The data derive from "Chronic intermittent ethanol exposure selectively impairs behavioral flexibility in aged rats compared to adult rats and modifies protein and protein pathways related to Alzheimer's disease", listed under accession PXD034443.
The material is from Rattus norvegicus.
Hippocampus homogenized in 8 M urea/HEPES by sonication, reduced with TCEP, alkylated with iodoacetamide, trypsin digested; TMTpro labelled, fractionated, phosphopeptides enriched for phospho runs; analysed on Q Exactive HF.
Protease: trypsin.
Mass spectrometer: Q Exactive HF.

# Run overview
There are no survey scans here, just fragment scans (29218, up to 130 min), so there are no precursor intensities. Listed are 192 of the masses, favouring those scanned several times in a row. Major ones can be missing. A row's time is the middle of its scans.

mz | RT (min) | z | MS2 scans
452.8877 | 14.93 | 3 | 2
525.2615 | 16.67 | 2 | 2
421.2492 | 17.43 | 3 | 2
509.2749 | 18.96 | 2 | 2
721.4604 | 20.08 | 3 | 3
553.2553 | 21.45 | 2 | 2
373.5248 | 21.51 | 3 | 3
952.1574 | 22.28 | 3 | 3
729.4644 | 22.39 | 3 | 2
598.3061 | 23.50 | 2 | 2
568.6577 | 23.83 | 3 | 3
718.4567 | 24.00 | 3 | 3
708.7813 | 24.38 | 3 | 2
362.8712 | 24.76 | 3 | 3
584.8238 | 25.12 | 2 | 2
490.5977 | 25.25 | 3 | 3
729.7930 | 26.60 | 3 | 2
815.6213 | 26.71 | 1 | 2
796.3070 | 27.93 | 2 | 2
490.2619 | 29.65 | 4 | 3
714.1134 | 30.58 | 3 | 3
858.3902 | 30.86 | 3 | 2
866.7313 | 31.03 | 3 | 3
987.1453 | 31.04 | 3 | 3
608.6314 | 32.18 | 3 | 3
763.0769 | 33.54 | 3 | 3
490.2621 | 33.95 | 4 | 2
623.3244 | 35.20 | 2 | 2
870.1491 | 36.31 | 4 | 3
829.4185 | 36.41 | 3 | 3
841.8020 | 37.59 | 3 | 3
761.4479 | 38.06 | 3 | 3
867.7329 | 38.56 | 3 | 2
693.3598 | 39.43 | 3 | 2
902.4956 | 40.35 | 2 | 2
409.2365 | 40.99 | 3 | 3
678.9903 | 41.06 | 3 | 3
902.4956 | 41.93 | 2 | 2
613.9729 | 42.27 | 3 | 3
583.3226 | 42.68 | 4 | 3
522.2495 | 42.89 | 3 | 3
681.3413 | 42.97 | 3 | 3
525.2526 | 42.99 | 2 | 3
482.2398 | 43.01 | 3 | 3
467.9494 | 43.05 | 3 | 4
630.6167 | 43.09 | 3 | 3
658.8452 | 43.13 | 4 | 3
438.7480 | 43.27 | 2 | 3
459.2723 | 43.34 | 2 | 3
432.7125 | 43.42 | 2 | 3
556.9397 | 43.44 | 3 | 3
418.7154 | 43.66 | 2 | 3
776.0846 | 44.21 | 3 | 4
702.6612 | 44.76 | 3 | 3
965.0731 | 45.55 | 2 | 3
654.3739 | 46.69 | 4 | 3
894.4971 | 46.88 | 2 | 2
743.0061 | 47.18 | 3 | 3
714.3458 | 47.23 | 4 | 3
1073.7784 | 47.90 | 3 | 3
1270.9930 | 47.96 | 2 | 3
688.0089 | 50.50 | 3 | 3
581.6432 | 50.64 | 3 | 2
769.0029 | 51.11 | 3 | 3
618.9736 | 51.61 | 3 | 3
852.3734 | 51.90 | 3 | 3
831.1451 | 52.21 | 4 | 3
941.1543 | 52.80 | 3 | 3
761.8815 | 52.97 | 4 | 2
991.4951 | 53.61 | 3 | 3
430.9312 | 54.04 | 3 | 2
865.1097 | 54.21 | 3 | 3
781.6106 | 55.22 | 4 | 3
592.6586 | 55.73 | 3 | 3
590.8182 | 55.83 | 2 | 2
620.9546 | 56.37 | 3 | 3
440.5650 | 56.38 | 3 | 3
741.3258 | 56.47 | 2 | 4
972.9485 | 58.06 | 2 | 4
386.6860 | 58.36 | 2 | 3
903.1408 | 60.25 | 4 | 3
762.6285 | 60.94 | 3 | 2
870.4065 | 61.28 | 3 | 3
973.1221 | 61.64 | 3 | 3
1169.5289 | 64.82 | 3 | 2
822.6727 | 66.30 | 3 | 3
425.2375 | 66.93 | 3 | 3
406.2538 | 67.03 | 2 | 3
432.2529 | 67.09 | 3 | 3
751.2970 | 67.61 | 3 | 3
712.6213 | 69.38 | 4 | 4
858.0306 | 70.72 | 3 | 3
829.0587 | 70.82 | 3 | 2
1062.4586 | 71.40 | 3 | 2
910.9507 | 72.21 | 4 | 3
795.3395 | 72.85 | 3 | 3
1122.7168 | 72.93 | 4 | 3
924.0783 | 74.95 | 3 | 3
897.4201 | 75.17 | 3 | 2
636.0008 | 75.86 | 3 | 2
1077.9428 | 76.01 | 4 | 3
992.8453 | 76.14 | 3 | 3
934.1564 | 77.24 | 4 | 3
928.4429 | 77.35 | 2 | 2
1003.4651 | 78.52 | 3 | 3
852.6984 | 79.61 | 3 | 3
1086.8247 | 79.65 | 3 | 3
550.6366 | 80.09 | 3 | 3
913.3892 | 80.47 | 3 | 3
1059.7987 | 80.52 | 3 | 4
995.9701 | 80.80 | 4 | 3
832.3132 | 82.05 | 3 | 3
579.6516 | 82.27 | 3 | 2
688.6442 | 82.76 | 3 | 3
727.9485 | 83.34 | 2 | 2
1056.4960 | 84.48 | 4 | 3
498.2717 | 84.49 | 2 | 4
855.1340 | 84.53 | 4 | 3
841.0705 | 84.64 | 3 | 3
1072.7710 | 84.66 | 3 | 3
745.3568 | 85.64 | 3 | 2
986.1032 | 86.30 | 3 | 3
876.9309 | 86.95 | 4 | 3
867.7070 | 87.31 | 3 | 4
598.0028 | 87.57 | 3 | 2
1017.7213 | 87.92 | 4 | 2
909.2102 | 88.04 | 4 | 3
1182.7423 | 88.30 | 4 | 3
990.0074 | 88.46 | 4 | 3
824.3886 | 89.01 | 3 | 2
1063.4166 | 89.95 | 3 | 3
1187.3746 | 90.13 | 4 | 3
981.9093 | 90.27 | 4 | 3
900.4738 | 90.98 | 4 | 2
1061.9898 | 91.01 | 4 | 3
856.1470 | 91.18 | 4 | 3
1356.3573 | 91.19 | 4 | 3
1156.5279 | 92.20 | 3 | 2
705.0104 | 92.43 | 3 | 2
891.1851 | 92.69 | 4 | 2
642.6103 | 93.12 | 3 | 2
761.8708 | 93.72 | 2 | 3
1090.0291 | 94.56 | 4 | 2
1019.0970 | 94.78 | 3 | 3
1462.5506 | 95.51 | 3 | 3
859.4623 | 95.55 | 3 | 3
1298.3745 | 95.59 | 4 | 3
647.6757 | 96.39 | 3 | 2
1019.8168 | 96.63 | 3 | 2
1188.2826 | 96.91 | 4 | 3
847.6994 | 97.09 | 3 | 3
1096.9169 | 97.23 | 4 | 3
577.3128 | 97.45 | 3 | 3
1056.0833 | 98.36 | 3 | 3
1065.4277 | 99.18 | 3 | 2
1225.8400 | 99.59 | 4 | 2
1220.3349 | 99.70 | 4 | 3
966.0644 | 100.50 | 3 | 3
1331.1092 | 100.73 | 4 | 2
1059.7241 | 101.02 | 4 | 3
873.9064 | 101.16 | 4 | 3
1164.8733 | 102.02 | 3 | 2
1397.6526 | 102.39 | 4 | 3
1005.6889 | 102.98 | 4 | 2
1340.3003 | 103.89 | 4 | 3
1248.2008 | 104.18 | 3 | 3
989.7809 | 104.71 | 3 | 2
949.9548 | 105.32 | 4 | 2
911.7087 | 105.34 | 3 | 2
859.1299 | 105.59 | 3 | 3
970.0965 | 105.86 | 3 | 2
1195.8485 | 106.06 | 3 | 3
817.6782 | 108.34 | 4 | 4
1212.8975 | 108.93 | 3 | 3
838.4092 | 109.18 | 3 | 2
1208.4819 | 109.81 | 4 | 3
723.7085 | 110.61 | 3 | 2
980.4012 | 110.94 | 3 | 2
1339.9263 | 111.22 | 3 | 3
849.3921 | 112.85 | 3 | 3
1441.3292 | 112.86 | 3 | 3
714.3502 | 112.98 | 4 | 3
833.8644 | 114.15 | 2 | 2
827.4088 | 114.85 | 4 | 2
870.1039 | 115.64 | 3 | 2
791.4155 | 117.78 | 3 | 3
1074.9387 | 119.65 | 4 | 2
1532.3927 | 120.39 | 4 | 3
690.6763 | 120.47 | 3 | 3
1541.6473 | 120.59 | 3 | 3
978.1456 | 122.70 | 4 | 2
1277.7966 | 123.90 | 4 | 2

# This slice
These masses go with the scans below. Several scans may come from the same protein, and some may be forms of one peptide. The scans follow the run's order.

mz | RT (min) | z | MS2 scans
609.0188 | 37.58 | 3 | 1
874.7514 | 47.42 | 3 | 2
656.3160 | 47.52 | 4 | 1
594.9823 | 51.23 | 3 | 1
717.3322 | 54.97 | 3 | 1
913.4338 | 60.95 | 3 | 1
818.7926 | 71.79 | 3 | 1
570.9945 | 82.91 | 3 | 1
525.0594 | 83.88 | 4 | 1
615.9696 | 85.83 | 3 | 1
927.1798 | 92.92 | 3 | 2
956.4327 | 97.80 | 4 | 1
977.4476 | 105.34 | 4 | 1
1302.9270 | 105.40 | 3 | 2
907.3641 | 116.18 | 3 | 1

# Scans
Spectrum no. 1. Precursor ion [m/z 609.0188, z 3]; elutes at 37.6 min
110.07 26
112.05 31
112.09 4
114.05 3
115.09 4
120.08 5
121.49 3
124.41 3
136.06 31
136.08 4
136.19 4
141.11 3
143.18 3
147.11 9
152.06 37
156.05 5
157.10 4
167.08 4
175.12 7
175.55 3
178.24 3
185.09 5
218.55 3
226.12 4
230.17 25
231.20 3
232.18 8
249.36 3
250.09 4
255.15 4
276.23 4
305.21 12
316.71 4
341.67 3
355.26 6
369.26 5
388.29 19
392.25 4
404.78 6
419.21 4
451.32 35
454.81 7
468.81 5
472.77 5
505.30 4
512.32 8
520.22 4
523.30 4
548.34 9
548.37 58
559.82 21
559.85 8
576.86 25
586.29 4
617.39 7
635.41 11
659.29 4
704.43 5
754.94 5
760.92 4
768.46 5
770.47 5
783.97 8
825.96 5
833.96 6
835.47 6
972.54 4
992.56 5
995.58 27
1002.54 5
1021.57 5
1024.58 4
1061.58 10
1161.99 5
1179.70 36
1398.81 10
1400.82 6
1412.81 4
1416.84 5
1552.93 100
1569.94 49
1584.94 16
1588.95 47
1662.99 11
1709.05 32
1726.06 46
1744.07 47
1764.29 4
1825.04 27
Labelled peaks: 451.32 y1 +K[+304.2071]; 548.37 y2 +P; 635.41 y3 +S; 369.26 b1²⁺ +[+304.2071]-K[+304.2071]; 404.78 b2²⁺ +A; 468.81 b3²⁺ +Q; 512.32 b4²⁺ +S; 617.39 y3-H2O; 704.43 y4-H3PO4; 1179.70 b6-H3PO4; 1825.04 prec; 305.21 cleaved tag
Top hit: [+304.2071]-K[+304.2071]AQSS[+79.9663]SPK[+304.2071] (leaning, 80%); else [+304.2071]-K[+304.2071]AQSSS[+79.9663]PK[+304.2071] (doubtful, 15%)

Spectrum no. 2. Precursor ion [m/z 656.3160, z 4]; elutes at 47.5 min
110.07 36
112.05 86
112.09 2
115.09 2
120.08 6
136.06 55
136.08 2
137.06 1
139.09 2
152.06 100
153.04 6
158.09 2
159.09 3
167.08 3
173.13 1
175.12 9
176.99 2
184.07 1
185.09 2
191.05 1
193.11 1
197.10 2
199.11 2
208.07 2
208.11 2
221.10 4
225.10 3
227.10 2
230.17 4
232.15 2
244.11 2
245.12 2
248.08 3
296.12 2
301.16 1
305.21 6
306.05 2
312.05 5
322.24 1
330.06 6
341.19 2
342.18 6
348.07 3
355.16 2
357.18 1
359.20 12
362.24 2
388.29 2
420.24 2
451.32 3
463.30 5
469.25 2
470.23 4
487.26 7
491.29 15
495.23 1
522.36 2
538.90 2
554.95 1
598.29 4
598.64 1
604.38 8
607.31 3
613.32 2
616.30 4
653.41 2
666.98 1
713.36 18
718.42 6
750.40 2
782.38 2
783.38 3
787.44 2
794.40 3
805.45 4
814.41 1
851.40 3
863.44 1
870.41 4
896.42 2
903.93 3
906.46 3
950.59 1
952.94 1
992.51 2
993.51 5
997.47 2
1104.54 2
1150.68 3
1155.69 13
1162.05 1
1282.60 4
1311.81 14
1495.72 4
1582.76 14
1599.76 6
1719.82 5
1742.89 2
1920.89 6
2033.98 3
Labelled peaks: 175.12 y1 +R; 359.20 y3 +PS; 487.26 y4 +Q; 616.30 y5 +E; 713.36 y6 +P; 357.18 y6²⁺; 491.29 b1 +[+304.2071]-W; 604.38 b2 +L; 718.42 b3 +N; 805.45 b4 +S; 1742.89 b13; 158.09 y1-NH3; 245.12 y2-NH3; 341.19 y3-H2O; 342.18 y3-NH3; 469.25 y4-H2O; 470.23 y4-NH3; 598.29 y5-H2O; 782.38 y7-H3PO4; 896.42 y8-H3PO4; 997.47 y9-H3PO4; 1282.60 y12-H3PO4; 1495.72 y14-H3PO4; 1582.76 y15-H3PO4; 1719.82 y16-H3PO4; 903.93 y17-H3PO4²⁺; 1920.89 y18-H3PO4; 2033.98 y19-H3PO4; 787.44 b4-H2O; 613.32 b8-NH3²⁺; 863.44 b13-NH3²⁺; 906.46 b14-H3PO4²⁺; 463.30 a1; 301.16 SGR internal; 355.16 PEQ internal; 110.07 immonium H; 112.09 immonium R-NH3; 159.09 immonium W; 305.21 cleaved tag
Top hit: [+304.2071]-WLNSHSGRPSTTNS[+79.9663]PEQPSR (confident, 98%)

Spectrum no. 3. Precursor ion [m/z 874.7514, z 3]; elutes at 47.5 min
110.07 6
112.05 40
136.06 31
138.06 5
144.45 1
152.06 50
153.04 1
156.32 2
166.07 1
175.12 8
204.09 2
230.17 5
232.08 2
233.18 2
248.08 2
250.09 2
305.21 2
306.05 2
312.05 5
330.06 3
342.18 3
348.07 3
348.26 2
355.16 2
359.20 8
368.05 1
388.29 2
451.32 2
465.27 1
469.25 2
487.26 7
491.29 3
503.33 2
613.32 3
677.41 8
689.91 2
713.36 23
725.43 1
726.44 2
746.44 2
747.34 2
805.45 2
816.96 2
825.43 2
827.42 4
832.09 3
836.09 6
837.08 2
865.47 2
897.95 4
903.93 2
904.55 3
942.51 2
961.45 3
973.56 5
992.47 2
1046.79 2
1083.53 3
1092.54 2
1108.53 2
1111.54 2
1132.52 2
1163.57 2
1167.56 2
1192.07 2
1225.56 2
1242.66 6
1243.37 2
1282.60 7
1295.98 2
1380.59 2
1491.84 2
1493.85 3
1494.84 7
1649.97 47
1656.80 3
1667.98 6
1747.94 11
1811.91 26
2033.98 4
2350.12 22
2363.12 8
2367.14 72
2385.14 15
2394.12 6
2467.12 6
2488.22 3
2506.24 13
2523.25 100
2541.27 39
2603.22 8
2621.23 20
The same neutral mass as scan 2, in a different charge state and at about the same time. Shared peaks include scan 2's b1, b4, y1, y3, y4 and y6.
Labelled peaks: 175.12 y1 +R; 359.20 y3 +PS; 487.26 y4 +Q; 713.36 y6 +PE; 1380.59 y12; 491.29 b1 +[+304.2071]-W; 805.45 b4 +LNS; 942.51 b5 +H; 1242.66 b8 +SGR; 1132.52 b17²⁺; 342.18 y3-NH3; 469.25 y4-H2O; 1282.60 y12-H3PO4; 903.93 y17-H3PO4²⁺; 2033.98 y19-H3PO4; 613.32 b8-NH3²⁺; 1811.91 b14-H3PO4; 1083.53 b17-H3PO4²⁺; 110.07 immonium H; 305.21 cleaved tag
Top hit: [+304.2071]-WLNSHSGRPSTTNS[+79.9663]PEQPSR (leaning, 65%); else [+304.2071]-WLNSHSGRPS[+79.9663]TTNSPEQPSR (doubtful, 10%); else [+304.2071]-WLNSHSGRPSTT[+79.9663]NSPEQPSR (doubtful, 5%); else [+304.2071]-WLNSHSGRPST[+79.9663]TNSPEQPSR (doubtful, 5%)

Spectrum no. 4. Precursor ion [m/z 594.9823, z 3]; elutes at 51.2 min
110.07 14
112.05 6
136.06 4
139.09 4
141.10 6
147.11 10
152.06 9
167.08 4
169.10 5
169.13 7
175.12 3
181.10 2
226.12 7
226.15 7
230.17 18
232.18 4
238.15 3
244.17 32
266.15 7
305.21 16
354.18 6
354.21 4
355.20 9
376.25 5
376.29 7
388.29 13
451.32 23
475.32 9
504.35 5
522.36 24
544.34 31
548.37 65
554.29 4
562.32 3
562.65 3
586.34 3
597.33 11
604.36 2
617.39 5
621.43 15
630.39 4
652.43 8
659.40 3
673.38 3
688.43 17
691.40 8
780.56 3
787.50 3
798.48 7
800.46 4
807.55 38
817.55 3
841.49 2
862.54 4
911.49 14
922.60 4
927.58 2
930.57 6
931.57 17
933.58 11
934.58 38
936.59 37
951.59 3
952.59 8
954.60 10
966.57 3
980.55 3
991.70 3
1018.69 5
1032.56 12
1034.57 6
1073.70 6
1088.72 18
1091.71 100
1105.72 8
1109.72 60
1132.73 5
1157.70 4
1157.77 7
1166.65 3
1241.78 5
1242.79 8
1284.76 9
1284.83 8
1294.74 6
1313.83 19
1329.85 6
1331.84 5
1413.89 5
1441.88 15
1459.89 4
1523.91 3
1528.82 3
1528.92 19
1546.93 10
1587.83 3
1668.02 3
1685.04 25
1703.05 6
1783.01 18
Labelled peaks: 451.32 y1 +K[+304.2071]; 548.37 y2 +P; 604.36 b3 +[+304.2071]-LEG; 691.40 b4 +S; 659.40 y3-H2O; 673.38 b4-H2O; 911.49 b6-H3PO4; 562.32 prec-H3PO4³⁺; 110.07 immonium H; 305.21 cleaved tag
Top hit: [+304.2071]-LEGSHT[+79.9663]PEPK[+304.2071] (tentative, 45%)

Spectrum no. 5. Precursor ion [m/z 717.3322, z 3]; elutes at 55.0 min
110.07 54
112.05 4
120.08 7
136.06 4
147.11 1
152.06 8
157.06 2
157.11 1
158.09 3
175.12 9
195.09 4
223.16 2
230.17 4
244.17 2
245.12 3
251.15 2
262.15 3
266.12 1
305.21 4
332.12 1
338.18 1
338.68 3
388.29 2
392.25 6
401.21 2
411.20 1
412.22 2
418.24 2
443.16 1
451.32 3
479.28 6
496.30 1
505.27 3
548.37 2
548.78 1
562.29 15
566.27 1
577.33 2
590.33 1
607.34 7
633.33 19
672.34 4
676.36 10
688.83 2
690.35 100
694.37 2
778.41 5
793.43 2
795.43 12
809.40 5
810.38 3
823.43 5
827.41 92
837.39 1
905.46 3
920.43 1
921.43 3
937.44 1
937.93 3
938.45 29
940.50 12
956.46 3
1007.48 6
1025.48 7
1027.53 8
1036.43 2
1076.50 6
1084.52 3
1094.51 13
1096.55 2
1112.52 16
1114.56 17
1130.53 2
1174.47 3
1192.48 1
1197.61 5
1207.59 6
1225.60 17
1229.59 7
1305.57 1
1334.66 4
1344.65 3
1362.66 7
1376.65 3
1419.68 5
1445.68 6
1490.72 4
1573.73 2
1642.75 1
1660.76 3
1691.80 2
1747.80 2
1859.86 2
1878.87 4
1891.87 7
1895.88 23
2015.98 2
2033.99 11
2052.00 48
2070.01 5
Labelled peaks: 175.12 y1 +R; 262.15 y2 +S; 418.24 y4 +GV; 505.27 y5 +S; 562.29 y6 +G; 633.33 y7 +A; 690.35 y8 +G; 827.41 y9 +H; 940.50 y10 +L; 1027.53 y11 +S; 1114.56 y12 +S; 1229.59 y13 +D; 1376.65 y14 +F; 688.83 y14²⁺; 392.25 b1 +[+304.2071]-S; 479.28 b2 +S; 607.34 b3 +Q; 1036.43 b6 +S[+79.9663]FD; 157.11 y1-H2O; 158.09 y1-NH3; 245.12 y2-NH3; 401.21 y4-NH3; 672.34 y8-H2O; 809.40 y9-H2O; 810.38 y9-NH3; 1096.55 y12-H2O; 548.78 y12-H2O²⁺; 1445.68 y15-H3PO4; 1573.73 y16-H3PO4; 1660.76 y17-H3PO4; 676.36 b4-H3PO4; 823.43 b5-H3PO4; 938.45 b6-H3PO4; 1025.48 b7-H3PO4; 1112.52 b8-H3PO4; 1192.48 b8-H2O; 1225.60 b9-H3PO4; 1305.57 b9-H2O; 1362.66 b10-H3PO4; 1419.68 b11-H3PO4; 1490.72 b12-H3PO4; 1691.80 b15-H3PO4; 195.09 HG internal; 223.16 LH-CO internal; 251.15 LH internal; 266.12 HGA internal; 338.18 SLH internal; 110.07 immonium H; 120.08 immonium F; 305.21 cleaved tag
Top hit: [+304.2071]-SSQS[+79.9663]FDSSLHGAGSGVSR (confident, 99%)

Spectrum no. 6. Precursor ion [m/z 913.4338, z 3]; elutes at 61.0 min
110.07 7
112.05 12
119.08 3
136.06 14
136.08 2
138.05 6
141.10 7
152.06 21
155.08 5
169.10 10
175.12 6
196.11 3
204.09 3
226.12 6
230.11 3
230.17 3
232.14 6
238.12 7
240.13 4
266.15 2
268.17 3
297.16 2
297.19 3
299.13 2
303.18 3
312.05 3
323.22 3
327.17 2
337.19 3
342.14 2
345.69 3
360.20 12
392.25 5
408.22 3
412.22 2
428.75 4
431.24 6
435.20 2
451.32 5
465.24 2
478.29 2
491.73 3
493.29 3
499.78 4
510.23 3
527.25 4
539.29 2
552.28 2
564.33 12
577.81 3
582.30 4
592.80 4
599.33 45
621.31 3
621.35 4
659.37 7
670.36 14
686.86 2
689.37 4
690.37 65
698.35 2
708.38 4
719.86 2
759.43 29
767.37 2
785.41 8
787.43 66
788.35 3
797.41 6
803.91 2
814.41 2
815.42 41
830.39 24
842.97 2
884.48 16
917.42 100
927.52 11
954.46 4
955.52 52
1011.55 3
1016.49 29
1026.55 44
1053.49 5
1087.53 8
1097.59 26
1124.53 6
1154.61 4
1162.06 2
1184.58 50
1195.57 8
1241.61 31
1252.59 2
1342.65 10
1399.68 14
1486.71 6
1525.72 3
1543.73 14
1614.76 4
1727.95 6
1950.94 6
Labelled peaks: 175.12 y1 +R; 232.14 y2 +G; 303.18 y3 +A; 360.20 y4 +G; 431.24 y5 +A; 599.33 y7 +PA; 670.36 y8 +A; 830.39 y9 +C[+57.0215]; 917.42 y10 +S; 1016.49 y11 +V; 1087.53 y12 +A; 1184.58 y13 +P; 592.80 y13²⁺; 1241.61 y14 +G; 621.31 y14²⁺; 1342.65 y15 +T; 1399.68 y16 +G; 1486.71 y17 +S; 1543.73 y18 +G; 1614.76 y19 +A; 1950.94 y23; 392.25 b1 +[+304.2071]-S; 493.29 b2 +T; 564.33 b3 +A; 621.35 b4 +G; 788.35 b5 +S[+79.9663]; 1053.49 b8 +PPA; 1124.53 b9 +A; 1195.57 b10 +A; 1252.59 b11 +G; 582.30 y7-NH3; 1525.72 y18-H2O; 690.37 b5-H3PO4; 787.43 b6-H3PO4; 884.48 b7-H3PO4; 955.52 b8-H3PO4; 1026.55 b9-H3PO4; 1097.59 b10-H3PO4; 1154.61 b11-H3PO4; 141.10 PA-CO internal; 155.08 GP internal; 169.10 PA internal; 226.12 GPA internal; 230.11 TAG internal; 240.13 PAA internal; 266.15 PPA internal; 268.17 PAV internal; 297.16 PAAG internal; 327.17 TGPA internal; 337.19 PPAA internal; 408.22 PPAAA internal; 465.24 PPAAAG internal
Top hit: [+304.2071]-STAGS[+79.9663]PPAAAGSGTGPAVSC[+57.0215]APAAGAGR (confident, 99%)

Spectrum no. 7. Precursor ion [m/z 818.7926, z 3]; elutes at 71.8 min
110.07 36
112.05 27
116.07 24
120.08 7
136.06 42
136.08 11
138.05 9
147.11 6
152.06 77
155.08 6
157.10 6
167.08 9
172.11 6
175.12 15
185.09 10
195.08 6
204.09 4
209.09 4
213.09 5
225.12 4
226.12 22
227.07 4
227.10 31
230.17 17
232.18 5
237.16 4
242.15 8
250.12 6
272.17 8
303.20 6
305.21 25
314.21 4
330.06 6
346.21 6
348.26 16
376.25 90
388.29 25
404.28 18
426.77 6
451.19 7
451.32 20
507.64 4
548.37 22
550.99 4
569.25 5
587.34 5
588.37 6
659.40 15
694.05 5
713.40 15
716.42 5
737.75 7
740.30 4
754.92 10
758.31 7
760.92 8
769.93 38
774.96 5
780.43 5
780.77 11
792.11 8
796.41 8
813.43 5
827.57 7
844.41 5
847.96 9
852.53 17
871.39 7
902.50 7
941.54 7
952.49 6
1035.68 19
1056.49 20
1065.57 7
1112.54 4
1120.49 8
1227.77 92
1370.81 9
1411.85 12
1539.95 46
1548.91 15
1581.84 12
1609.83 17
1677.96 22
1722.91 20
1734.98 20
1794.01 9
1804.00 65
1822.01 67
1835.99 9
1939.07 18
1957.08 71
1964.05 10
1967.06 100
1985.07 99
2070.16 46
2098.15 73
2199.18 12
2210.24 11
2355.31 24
Labelled peaks: 116.07 y1 +P; 376.25 b1 +[+304.2071]-A; 1227.77 b6; 1411.85 b8 +PS; 1548.91 b9 +H; 774.96 b9²⁺; 1677.96 b10 +E; 1734.98 b11 +G; 1822.01 b12 +S; 1985.07 b13 +Y; 2098.15 b14 +L; 226.12 y2-H2O; 227.10 y2-NH3; 1112.54 y10-H2O; 1964.05 y15-H2O; 1804.00 b12-H2O; 902.50 b12-H2O²⁺; 1967.06 b13-H2O; 348.26 a1; 1794.01 a12; 1957.08 a13; 2070.16 a14; 157.10 PS-CO internal; 167.08 PS-H2O internal; 185.09 PS internal; 242.15 LQ internal; 451.19 PSHE internal; 852.53 PPPQK[+304.2071] internal; 110.07 immonium H; 136.08 immonium Y; 305.21 cleaved tag
Top hit: [+304.2071]-APPPQK[+304.2071]PSHEGSYLLQP (confident, 99%)

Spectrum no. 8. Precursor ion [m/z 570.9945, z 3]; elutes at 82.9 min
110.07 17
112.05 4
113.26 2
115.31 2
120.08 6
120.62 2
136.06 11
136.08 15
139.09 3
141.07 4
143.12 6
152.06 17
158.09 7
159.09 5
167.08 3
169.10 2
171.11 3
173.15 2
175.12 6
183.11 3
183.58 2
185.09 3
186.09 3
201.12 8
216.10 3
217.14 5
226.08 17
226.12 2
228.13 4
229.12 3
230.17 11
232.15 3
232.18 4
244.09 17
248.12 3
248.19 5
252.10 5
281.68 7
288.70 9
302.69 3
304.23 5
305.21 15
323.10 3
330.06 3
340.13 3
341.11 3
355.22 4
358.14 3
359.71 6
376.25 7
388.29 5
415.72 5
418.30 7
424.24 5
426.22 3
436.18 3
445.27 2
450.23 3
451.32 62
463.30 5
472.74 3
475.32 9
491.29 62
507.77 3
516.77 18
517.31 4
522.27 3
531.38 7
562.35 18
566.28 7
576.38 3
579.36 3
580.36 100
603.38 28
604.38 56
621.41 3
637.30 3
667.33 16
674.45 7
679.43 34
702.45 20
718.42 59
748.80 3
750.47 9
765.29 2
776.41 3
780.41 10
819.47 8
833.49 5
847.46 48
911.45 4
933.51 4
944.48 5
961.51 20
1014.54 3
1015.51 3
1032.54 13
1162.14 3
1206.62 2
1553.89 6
Labelled peaks: 451.32 y1 +K[+304.2071]; 580.36 y2 +E; 679.43 y3 +V; 750.47 y4 +A; 491.29 b1 +[+304.2071]-W; 604.38 b2 +L; 718.42 b3 +N; 847.46 b4 +E; 961.51 b5 +N; 1032.54 b6 +A; 562.35 y2-H2O; 281.68 y2-H2O²⁺; 944.48 b5-NH3; 1014.54 b6-H2O; 1015.51 b6-NH3; 463.30 a1; 576.38 a2; 819.47 a4; 933.51 a5; 143.12 AV-CO internal; 158.09 NA-CO internal; 171.11 AV internal; 186.09 NA internal; 201.12 VE-CO internal; 216.10 NE-CO internal; 226.08 NE-H2O internal; 228.13 LN internal; 229.12 VE internal; 244.09 NE internal; 340.13 NEN-H2O internal; 358.14 NEN internal; 159.09 immonium W; 305.21 cleaved tag
Top hit: [+304.2071]-WLNENAVEK[+304.2071] (confident, 99%)

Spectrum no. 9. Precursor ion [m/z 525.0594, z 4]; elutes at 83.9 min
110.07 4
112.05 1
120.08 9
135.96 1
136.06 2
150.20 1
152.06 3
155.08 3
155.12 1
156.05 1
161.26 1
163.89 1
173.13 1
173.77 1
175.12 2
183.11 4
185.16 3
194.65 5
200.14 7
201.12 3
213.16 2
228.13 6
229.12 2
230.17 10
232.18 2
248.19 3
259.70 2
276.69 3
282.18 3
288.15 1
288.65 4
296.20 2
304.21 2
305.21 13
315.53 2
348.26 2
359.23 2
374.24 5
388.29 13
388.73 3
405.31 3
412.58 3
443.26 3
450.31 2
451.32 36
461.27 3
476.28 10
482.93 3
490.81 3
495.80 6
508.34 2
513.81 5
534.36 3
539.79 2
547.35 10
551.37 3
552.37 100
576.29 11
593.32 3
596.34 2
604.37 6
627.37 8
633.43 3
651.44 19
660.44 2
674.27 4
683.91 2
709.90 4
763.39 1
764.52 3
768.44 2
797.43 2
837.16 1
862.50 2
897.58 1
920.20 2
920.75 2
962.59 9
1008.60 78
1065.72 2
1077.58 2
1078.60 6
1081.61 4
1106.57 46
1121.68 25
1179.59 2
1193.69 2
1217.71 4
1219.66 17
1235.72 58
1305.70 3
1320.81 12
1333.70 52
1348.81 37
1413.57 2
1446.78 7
Labelled peaks: 451.32 y1 +K[+304.2071]; 552.37 y2 +T; 276.69 y2²⁺; 651.44 y3 +V; 764.52 y4 +L; 674.27 b3 +[+304.2071]-S[+79.9663]SD; 1106.57 b4 +K[+304.2071]; 1219.66 b5 +L; 1333.70 b6 +N; 1446.78 b7 +L; 534.36 y2-H2O; 633.43 y3-H2O; 461.27 b2-H3PO4; 576.29 b3-H3PO4; 1008.60 b4-H3PO4; 1121.68 b5-H3PO4; 1235.72 b6-H3PO4; 1348.81 b7-H3PO4; 1305.70 a6; 173.13 VT-CO internal; 183.11 VT-H2O internal; 185.16 LV-CO internal; 200.14 LN-CO internal; 201.12 VT internal; 213.16 LV internal; 228.13 LN internal; 660.44 K[+304.2071]LN internal; 305.21 cleaved tag
Top hit: [+304.2071]-S[+79.9663]SDK[+304.2071]LNLVTK[+304.2071] (tentative, 60%); else [+304.2071]-SS[+79.9663]DK[+304.2071]LNLVTK[+304.2071] (doubtful, 35%)

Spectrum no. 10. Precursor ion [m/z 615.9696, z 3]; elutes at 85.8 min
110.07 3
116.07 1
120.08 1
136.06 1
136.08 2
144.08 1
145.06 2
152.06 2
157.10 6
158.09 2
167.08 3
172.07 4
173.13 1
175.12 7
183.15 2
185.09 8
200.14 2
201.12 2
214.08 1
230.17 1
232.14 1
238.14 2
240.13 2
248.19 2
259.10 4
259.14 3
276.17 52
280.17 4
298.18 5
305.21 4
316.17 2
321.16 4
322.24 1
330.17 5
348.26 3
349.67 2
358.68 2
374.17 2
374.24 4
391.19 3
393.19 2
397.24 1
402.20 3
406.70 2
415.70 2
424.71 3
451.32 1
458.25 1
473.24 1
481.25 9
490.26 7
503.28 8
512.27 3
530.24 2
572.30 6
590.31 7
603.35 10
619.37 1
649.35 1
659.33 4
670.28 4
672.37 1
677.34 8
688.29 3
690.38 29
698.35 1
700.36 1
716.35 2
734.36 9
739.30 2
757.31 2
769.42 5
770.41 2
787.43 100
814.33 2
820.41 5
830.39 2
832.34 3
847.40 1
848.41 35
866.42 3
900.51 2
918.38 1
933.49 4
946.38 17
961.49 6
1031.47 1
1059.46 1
Labelled peaks: 175.12 y1 +R; 276.17 y2 +T; 391.19 y3 +D; 490.26 y4 +V; 603.35 y5 +I; 690.38 y6 +S; 787.43 y7 +P; 900.51 y8 +L; 688.29 b3 +[+304.2071]-S[+79.9663]ES; 832.34 b5 +SG; 946.38 b6 +N; 1059.46 b7 +L; 158.09 y1-NH3; 259.14 y2-NH3; 374.17 y3-NH3; 473.24 y4-NH3; 672.37 y6-H2O; 769.42 y7-H2O; 770.41 y7-NH3; 503.28 b2-H3PO4; 590.31 b3-H3PO4; 670.28 b3-H2O; 677.34 b4-H3PO4; 757.31 b4-H2O; 734.36 b5-H3PO4; 814.33 b5-H2O; 848.41 b6-H3PO4; 961.49 b7-H3PO4; 918.38 a6; 1031.47 a7; 144.08 GN-CO internal; 145.06 SG internal; 157.10 PS-CO internal; 167.08 PS-H2O internal; 172.07 GN internal; 173.13 SI-CO internal; 185.09 PS internal; 201.12 SI internal; 259.10 SGN internal; 280.17 LPS-H2O internal; 298.18 LPS internal; 397.24 PSIV internal; 512.27 PSIVD internal; 305.21 cleaved tag
Top hit: [+304.2071]-S[+79.9663]ESSGNLPSIVDTR (fairly confident, 95%)

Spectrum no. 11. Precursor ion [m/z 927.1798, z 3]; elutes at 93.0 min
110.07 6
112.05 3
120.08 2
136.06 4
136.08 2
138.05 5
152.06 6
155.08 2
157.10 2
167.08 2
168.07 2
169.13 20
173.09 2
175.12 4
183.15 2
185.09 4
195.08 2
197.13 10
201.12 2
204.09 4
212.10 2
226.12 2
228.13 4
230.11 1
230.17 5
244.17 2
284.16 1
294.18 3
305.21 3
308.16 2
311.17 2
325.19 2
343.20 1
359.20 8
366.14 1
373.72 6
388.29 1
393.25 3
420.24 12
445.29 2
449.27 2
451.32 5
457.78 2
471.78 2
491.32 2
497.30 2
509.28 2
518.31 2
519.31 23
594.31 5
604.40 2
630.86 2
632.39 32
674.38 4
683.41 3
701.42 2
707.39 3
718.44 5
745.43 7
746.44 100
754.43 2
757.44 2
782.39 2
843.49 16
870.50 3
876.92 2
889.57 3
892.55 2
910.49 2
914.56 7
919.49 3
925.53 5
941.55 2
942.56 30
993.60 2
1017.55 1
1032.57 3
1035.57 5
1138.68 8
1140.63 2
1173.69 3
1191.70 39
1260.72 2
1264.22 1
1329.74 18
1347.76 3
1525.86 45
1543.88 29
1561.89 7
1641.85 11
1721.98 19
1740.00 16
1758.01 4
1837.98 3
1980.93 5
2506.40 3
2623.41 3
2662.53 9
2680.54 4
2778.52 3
Labelled peaks: 175.12 y1 +R; 359.20 y3 +PS; 892.55 y5 +TK[+304.2071]; 993.60 y6 +T; 497.30 y6²⁺; 1191.70 y8 +PT; 1641.85 y12; 1837.98 y14 +PV; 919.49 y14²⁺; 1017.55 y16²⁺ +PV; 420.24 b1 +[+304.2071]-D; 519.31 b2 +V; 632.39 b3 +L; 746.44 b4 +N; 843.49 b5 +P; 942.56 b6 +V; 1138.68 b8 +PV; 1173.69 y8-H2O; 1260.72 y9-H3PO4; 630.86 y9-H3PO4²⁺; 1347.76 y10-H3PO4; 674.38 y10-H3PO4²⁺; 1543.88 y12-H3PO4; 1740.00 y14-H3PO4; 870.50 y14-H3PO4²⁺; 910.49 y14-H2O²⁺; 925.53 b6-NH3; 491.32 a2; 604.40 a3; 718.44 a4; 914.56 a6; 157.10 PS-CO internal; 167.08 PS-H2O internal; 169.13 PV-CO internal; 185.09 PS internal; 197.13 PV internal; 212.10 NP internal; 228.13 LN internal; 284.16 PVS internal; 294.18 PVP internal; 311.17 NPV internal; 325.19 LNP internal; 393.25 PVPV internal; 305.21 cleaved tag
Top hit: [+304.2071]-DVLNPVPVPVSS[+79.9663]PTTTK[+304.2071]PSR (confident, 99%)

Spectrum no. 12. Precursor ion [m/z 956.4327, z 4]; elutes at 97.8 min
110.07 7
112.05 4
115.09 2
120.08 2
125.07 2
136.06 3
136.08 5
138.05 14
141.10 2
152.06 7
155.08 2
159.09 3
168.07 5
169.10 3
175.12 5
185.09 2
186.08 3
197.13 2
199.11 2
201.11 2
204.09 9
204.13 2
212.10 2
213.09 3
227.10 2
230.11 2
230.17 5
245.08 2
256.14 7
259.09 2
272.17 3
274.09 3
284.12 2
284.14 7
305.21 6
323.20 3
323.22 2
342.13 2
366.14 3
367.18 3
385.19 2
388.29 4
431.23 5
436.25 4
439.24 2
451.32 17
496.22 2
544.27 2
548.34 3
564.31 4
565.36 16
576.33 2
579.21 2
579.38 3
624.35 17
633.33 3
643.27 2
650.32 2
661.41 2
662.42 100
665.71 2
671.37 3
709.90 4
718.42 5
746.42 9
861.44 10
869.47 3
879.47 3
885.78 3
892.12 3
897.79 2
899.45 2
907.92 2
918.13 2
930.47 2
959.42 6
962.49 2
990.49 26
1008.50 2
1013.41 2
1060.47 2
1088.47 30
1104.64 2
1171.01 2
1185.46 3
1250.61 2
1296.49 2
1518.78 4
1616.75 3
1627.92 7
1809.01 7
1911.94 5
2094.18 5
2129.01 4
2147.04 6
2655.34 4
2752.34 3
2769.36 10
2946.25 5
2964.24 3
Labelled peaks: 451.32 y1 +K[+304.2071]; 565.36 y2 +N; 662.42 y3 +P; 436.25 b1 +[+304.2071]-M; 564.31 b2 +Q; 959.42 b5 +S[+79.9663]LD; 1088.47 b6 +E; 548.34 y2-NH3; 323.20 y3-NH3²⁺; 633.33 b3-H3PO4; 746.42 b4-H3PO4; 861.44 b5-H3PO4; 990.49 b6-H3PO4; 2964.24 b23-H3PO4; 1060.47 a6; 155.08 GP internal; 185.09 PD-CO internal; 197.13 VP internal; 199.11 EP-CO internal; 212.10 PN internal; 213.09 PD internal; 227.10 EP internal; 245.08 DE internal; 256.14 PW-CO internal; 259.09 EE internal; 284.14 PW internal; 342.13 DEP internal; 367.18 PWT-H2O internal; 385.19 PWT internal; 643.27 PWTEE internal; 110.07 immonium H; 136.08 immonium Y; 159.09 immonium W; 305.21 cleaved tag
Top hit: [+304.2071]-MQS[+79.9663]LDEPWTEEEGDGPDHPYYNSVPNK[+304.2071] (fairly confident, 90%)

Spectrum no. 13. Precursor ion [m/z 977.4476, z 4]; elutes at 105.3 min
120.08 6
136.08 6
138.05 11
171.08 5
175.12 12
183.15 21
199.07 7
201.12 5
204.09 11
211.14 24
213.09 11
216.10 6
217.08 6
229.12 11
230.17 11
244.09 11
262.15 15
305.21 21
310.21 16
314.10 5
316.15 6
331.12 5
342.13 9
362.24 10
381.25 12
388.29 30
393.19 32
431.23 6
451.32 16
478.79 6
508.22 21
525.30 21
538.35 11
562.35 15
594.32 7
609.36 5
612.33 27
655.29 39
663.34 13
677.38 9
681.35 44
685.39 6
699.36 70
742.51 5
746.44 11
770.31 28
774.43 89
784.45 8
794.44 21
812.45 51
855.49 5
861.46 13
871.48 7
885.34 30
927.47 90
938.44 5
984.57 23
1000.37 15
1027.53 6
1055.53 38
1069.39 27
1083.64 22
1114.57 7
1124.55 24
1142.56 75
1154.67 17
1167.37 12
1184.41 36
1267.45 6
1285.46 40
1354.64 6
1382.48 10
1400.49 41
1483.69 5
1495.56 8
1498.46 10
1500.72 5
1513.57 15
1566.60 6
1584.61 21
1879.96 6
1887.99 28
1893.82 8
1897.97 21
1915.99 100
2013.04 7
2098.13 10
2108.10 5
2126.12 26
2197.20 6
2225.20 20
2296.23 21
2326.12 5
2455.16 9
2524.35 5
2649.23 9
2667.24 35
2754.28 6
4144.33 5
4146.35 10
Labelled peaks: 175.12 y1 +R; 262.15 y2 +S; 393.19 y3 +M; 508.22 y4 +D; 655.29 y5 +F; 770.31 y6 +D; 885.34 y7 +D; 1000.37 y8 +D; 1167.37 y9 +S[+79.9663]; 1498.46 y12 +DTD; 362.24 b1 +[+304.2071]-G; 525.30 b2 +Y; 612.33 b3 +S; 699.36 b4 +S; 812.45 b5 +L; 927.47 b6 +D; 1055.53 b7 +Q; 1142.56 b8 +S; 1354.64 b10 +PD; 1483.69 b11 +E; 1915.99 b12 +K[+304.2071]; 2013.04 b13 +P; 2126.12 b14 +L; 2225.20 b15 +V; 2296.23 b16 +A; 2524.35 b18 +LD; 1069.39 y9-H3PO4; 1184.41 y10-H3PO4; 1285.46 y11-H3PO4; 1400.49 y12-H3PO4; 1513.57 y13-H3PO4; 1584.61 y14-H3PO4; 1893.82 y17-H3PO4; 2326.12 y18-H3PO4; 2455.16 y19-H3PO4; 2667.24 y21-H3PO4; 2754.28 y22-H3PO4; 594.32 b3-H2O; 681.35 b4-H2O; 794.44 b5-H2O; 1124.55 b8-H2O; 1897.97 b12-H2O; 2108.10 b14-H2O; 784.45 a5; 1027.53 a7; 1114.57 a8; 1887.99 a12; 2098.13 a14; 2197.20 a15; 183.15 PL-CO internal; 199.07 DT-H2O internal; 201.12 SL internal; 211.14 PL internal; 213.09 PD internal; 216.10 QS internal; 217.08 DT internal; 229.12 LD internal; 244.09 DQ internal; 310.21 PLV internal; 316.15 SLD internal; 331.12 DQS internal; 342.13 PDE internal; 381.25 PLVA internal; 562.35 EK[+304.2071] internal; 609.36 PLVALD internal; 677.38 DEK[+304.2071] internal; 742.51 K[+304.2071]PLV internal; 774.43 PDEK[+304.2071] internal; 871.48 PDEK[+304.2071]P internal; 984.57 PDEK[+304.2071]PL internal; 120.08 immonium F; 136.08 immonium Y; 305.21 cleaved tag
Top hit: [+304.2071]-GYSSLDQSPDEK[+304.2071]PLVALDTDS[+79.9663]DDDFDMSR (confident, 99%)

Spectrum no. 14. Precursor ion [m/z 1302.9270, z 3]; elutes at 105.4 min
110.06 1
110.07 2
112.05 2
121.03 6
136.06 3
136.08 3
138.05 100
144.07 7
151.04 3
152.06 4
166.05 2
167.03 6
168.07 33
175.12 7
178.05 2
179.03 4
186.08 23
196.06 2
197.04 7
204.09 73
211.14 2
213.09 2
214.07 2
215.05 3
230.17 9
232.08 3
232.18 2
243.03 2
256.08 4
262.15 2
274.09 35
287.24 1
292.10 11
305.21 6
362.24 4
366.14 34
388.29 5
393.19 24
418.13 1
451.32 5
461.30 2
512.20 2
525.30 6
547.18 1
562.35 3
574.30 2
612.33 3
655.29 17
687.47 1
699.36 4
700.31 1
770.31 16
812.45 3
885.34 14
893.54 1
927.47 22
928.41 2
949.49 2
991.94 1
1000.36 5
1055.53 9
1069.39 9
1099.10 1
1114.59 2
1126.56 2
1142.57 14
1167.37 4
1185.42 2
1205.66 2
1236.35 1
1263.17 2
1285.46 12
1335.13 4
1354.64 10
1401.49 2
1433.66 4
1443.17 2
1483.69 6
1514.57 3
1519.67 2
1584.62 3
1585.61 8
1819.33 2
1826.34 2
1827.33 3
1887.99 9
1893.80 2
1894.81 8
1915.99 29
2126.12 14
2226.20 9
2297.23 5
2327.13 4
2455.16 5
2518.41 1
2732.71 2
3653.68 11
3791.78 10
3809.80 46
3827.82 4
The same neutral mass as scan 13, in a different charge state and at about the same time. Recurring here: that scan's y1, y2, y3, y5, y6, y7, y8 and y9.
Labelled peaks: 175.12 y1 +R; 262.15 y2 +S; 393.19 y3 +M; 655.29 y5 +FD; 770.31 y6 +D; 885.34 y7 +D; 1000.36 y8 +D; 1167.37 y9 +S[+79.9663]; 362.24 b1 +[+304.2071]-G; 525.30 b2 +Y; 612.33 b3 +S; 699.36 b4 +S; 812.45 b5 +L; 927.47 b6 +D; 1055.53 b7 +Q; 1142.57 b8 +S; 1354.64 b10 +PD; 1483.69 b11 +E; 1915.99 b12 +K[+304.2071]; 2126.12 b14 +PL; 1069.39 y9-H3PO4; 1285.46 y11-H3PO4; 1584.62 y14-H3PO4; 1893.80 y17-H3PO4; 2455.16 y19-H3PO4; 949.49 b12-H2O²⁺; 1887.99 a12; 136.08 immonium Y; 305.21 cleaved tag
Top hit: [+304.2071]-GYSSLDQSPDEK[+304.2071]PLVALDTDS[+79.9663]DDDFDMSR (confident, 99%)

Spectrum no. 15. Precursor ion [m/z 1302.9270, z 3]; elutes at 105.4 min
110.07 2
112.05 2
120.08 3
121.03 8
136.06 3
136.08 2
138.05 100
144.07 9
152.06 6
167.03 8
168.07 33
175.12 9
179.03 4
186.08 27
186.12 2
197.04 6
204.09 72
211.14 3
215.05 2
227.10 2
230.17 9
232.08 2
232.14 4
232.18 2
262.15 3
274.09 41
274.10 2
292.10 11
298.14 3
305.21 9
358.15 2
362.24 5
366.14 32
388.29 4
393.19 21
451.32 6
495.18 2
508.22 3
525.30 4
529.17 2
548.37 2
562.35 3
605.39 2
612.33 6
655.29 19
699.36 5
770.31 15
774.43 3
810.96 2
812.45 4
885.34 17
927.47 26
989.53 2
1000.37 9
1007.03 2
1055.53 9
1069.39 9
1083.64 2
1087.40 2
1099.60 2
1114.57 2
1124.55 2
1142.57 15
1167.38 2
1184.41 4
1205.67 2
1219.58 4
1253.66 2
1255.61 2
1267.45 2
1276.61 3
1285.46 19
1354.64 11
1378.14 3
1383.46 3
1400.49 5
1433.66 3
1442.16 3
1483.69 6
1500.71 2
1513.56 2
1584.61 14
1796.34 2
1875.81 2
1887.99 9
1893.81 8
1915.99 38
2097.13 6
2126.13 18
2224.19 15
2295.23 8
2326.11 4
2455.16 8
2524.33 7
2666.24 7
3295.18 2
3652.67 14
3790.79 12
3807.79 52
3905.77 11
Same precursor as scan 14 and at about the same time. Recurring here: that scan's b14, y1, y2, y3, y5, y6, y7 and y8.
Labelled peaks: 175.12 y1 +R; 262.15 y2 +S; 393.19 y3 +M; 508.22 y4 +D; 655.29 y5 +F; 770.31 y6 +D; 885.34 y7 +D; 1000.37 y8 +D; 362.24 b1 +[+304.2071]-G; 525.30 b2 +Y; 612.33 b3 +S; 699.36 b4 +S; 812.45 b5 +L; 927.47 b6 +D; 1055.53 b7 +Q; 1142.57 b8 +S; 1354.64 b10 +PD; 1483.69 b11 +E; 1915.99 b12 +K[+304.2071]; 1007.03 b13²⁺ +P; 2126.13 b14 +L; 2524.33 b18; 1069.39 y9-H3PO4; 1184.41 y10-H3PO4; 1285.46 y11-H3PO4; 1400.49 y12-H3PO4; 1513.56 y13-H3PO4; 1584.61 y14-H3PO4; 1893.81 y17-H3PO4; 2326.11 y18-H3PO4; 2455.16 y19-H3PO4; 1124.55 b8-H2O; 1114.57 a8; 1887.99 a12; 774.43 PDEK[+304.2071] internal; 120.08 immonium F; 136.08 immonium Y; 305.21 cleaved tag
Top hit: [+304.2071]-GYSSLDQSPDEK[+304.2071]PLVALDTDS[+79.9663]DDDFDMSR (fairly confident, 95%)

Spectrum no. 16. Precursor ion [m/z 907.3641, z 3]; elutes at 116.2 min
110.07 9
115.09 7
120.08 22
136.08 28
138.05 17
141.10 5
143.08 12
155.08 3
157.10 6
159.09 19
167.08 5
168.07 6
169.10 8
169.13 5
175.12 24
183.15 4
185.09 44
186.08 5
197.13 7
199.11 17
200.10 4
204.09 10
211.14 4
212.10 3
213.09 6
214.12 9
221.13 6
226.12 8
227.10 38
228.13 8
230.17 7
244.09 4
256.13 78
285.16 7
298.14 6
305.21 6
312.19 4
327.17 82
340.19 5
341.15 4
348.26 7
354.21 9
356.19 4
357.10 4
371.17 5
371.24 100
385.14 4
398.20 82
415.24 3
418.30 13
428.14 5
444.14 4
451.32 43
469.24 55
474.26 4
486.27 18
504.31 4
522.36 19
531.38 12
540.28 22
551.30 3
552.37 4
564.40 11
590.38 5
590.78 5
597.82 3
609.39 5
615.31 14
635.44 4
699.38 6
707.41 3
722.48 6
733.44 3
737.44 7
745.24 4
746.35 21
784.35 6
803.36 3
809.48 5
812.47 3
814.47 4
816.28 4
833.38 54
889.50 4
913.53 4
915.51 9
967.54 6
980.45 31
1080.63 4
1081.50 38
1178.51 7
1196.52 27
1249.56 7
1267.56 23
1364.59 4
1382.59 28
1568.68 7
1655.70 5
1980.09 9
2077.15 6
Labelled peaks: 175.12 y1 +R; 371.24 y3 +PV; 486.27 y4 +D; 615.31 y5 +E; 746.35 y6 +M; 833.38 y7 +S; 980.45 y8 +F; 1081.50 y9 +T; 1196.52 y10 +D; 1267.56 y11 +A; 1382.59 y12 +D; 1568.68 y13 +W; 1655.70 y14 +S; 185.09 b2 +[+42.0106]-AA; 256.13 b3 +A; 327.17 b4 +A; 398.20 b5 +A; 469.24 b6 +A; 540.28 b7 +A; 354.21 y3-NH3; 1178.51 y10-H2O; 1249.56 y11-H2O; 1364.59 y12-H2O; 167.08 b2-H2O; 157.10 a2; 228.13 a3; 115.09 AA-CO internal; 143.08 AA internal; 169.13 PV-CO internal; 197.13 PV internal; 200.10 AAG internal; 213.09 DP internal; 214.12 AAA internal; 244.09 AGD internal; 285.16 AAAA internal; 120.08 immonium F; 159.09 immonium W
Top hit: [+42.0106]-AAAAAAAAGDS[+79.9663]DSWDADTFSMEDPVR (leaning, 80%); else [+42.0106]-AAAAAAAAGDSDS[+79.9663]WDADTFSMEDPVR (doubtful, 15%)

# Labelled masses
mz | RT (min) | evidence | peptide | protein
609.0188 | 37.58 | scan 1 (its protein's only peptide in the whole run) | [+304.2071]-K[+304.2071]AQSS[+79.9663]SPK[+304.2071] (site uncertain) | Usp33 (rests on one peptide)
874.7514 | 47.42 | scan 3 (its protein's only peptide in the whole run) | [+304.2071]-WLNSHSGRPSTTNS[+79.9663]PEQPSR (site uncertain) | Mtmr3 (rests on one peptide)
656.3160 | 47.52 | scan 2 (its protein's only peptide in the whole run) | [+304.2071]-WLNSHSGRPSTTNS[+79.9663]PEQPSR | Mtmr3 (rests on one peptide)
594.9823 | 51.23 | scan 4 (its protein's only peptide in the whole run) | [+304.2071]-LEGSHT[+79.9663]PEPK[+304.2071] (only a guess) | Gpbp1l1, if the peptide is right (rests on one peptide)
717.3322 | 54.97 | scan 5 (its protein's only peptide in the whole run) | [+304.2071]-SSQS[+79.9663]FDSSLHGAGSGVSR | Slain1 (rests on one peptide)
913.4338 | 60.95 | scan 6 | [+304.2071]-STAGS[+79.9663]PPAAAGSGTGPAVSC[+57.0215]APAAGAGR | Glcci1
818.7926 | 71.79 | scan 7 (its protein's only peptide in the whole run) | [+304.2071]-APPPQK[+304.2071]PSHEGSYLLQP | Enho (rests on one peptide)
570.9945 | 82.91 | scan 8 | [+304.2071]-WLNENAVEK[+304.2071] | Ahcy
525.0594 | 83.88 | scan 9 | [+304.2071]-S[+79.9663]SDK[+304.2071]LNLVTK[+304.2071] (site uncertain) | Wdr20
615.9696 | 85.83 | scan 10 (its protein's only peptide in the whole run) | [+304.2071]-S[+79.9663]ESSGNLPSIVDTR | Akap1 (rests on one peptide)
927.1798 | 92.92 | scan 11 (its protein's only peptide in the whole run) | [+304.2071]-DVLNPVPVPVSS[+79.9663]PTTTK[+304.2071]PSR | Larp4 (rests on one peptide)
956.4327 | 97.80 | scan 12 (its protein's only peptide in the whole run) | [+304.2071]-MQS[+79.9663]LDEPWTEEEGDGPDHPYYNSVPNK[+304.2071] | Shc3 (rests on one peptide)
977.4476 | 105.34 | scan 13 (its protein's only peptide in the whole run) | [+304.2071]-GYSSLDQSPDEK[+304.2071]PLVALDTDS[+79.9663]DDDFDMSR | Fam219a (rests on one peptide)
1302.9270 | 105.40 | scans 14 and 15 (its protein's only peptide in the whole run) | [+304.2071]-GYSSLDQSPDEK[+304.2071]PLVALDTDS[+79.9663]DDDFDMSR | Fam219a (rests on one peptide)
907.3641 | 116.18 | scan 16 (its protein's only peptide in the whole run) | [+42.0106]-AAAAAAAAGDS[+79.9663]DSWDADTFSMEDPVR (site uncertain) | Eif3j (rests on one peptide)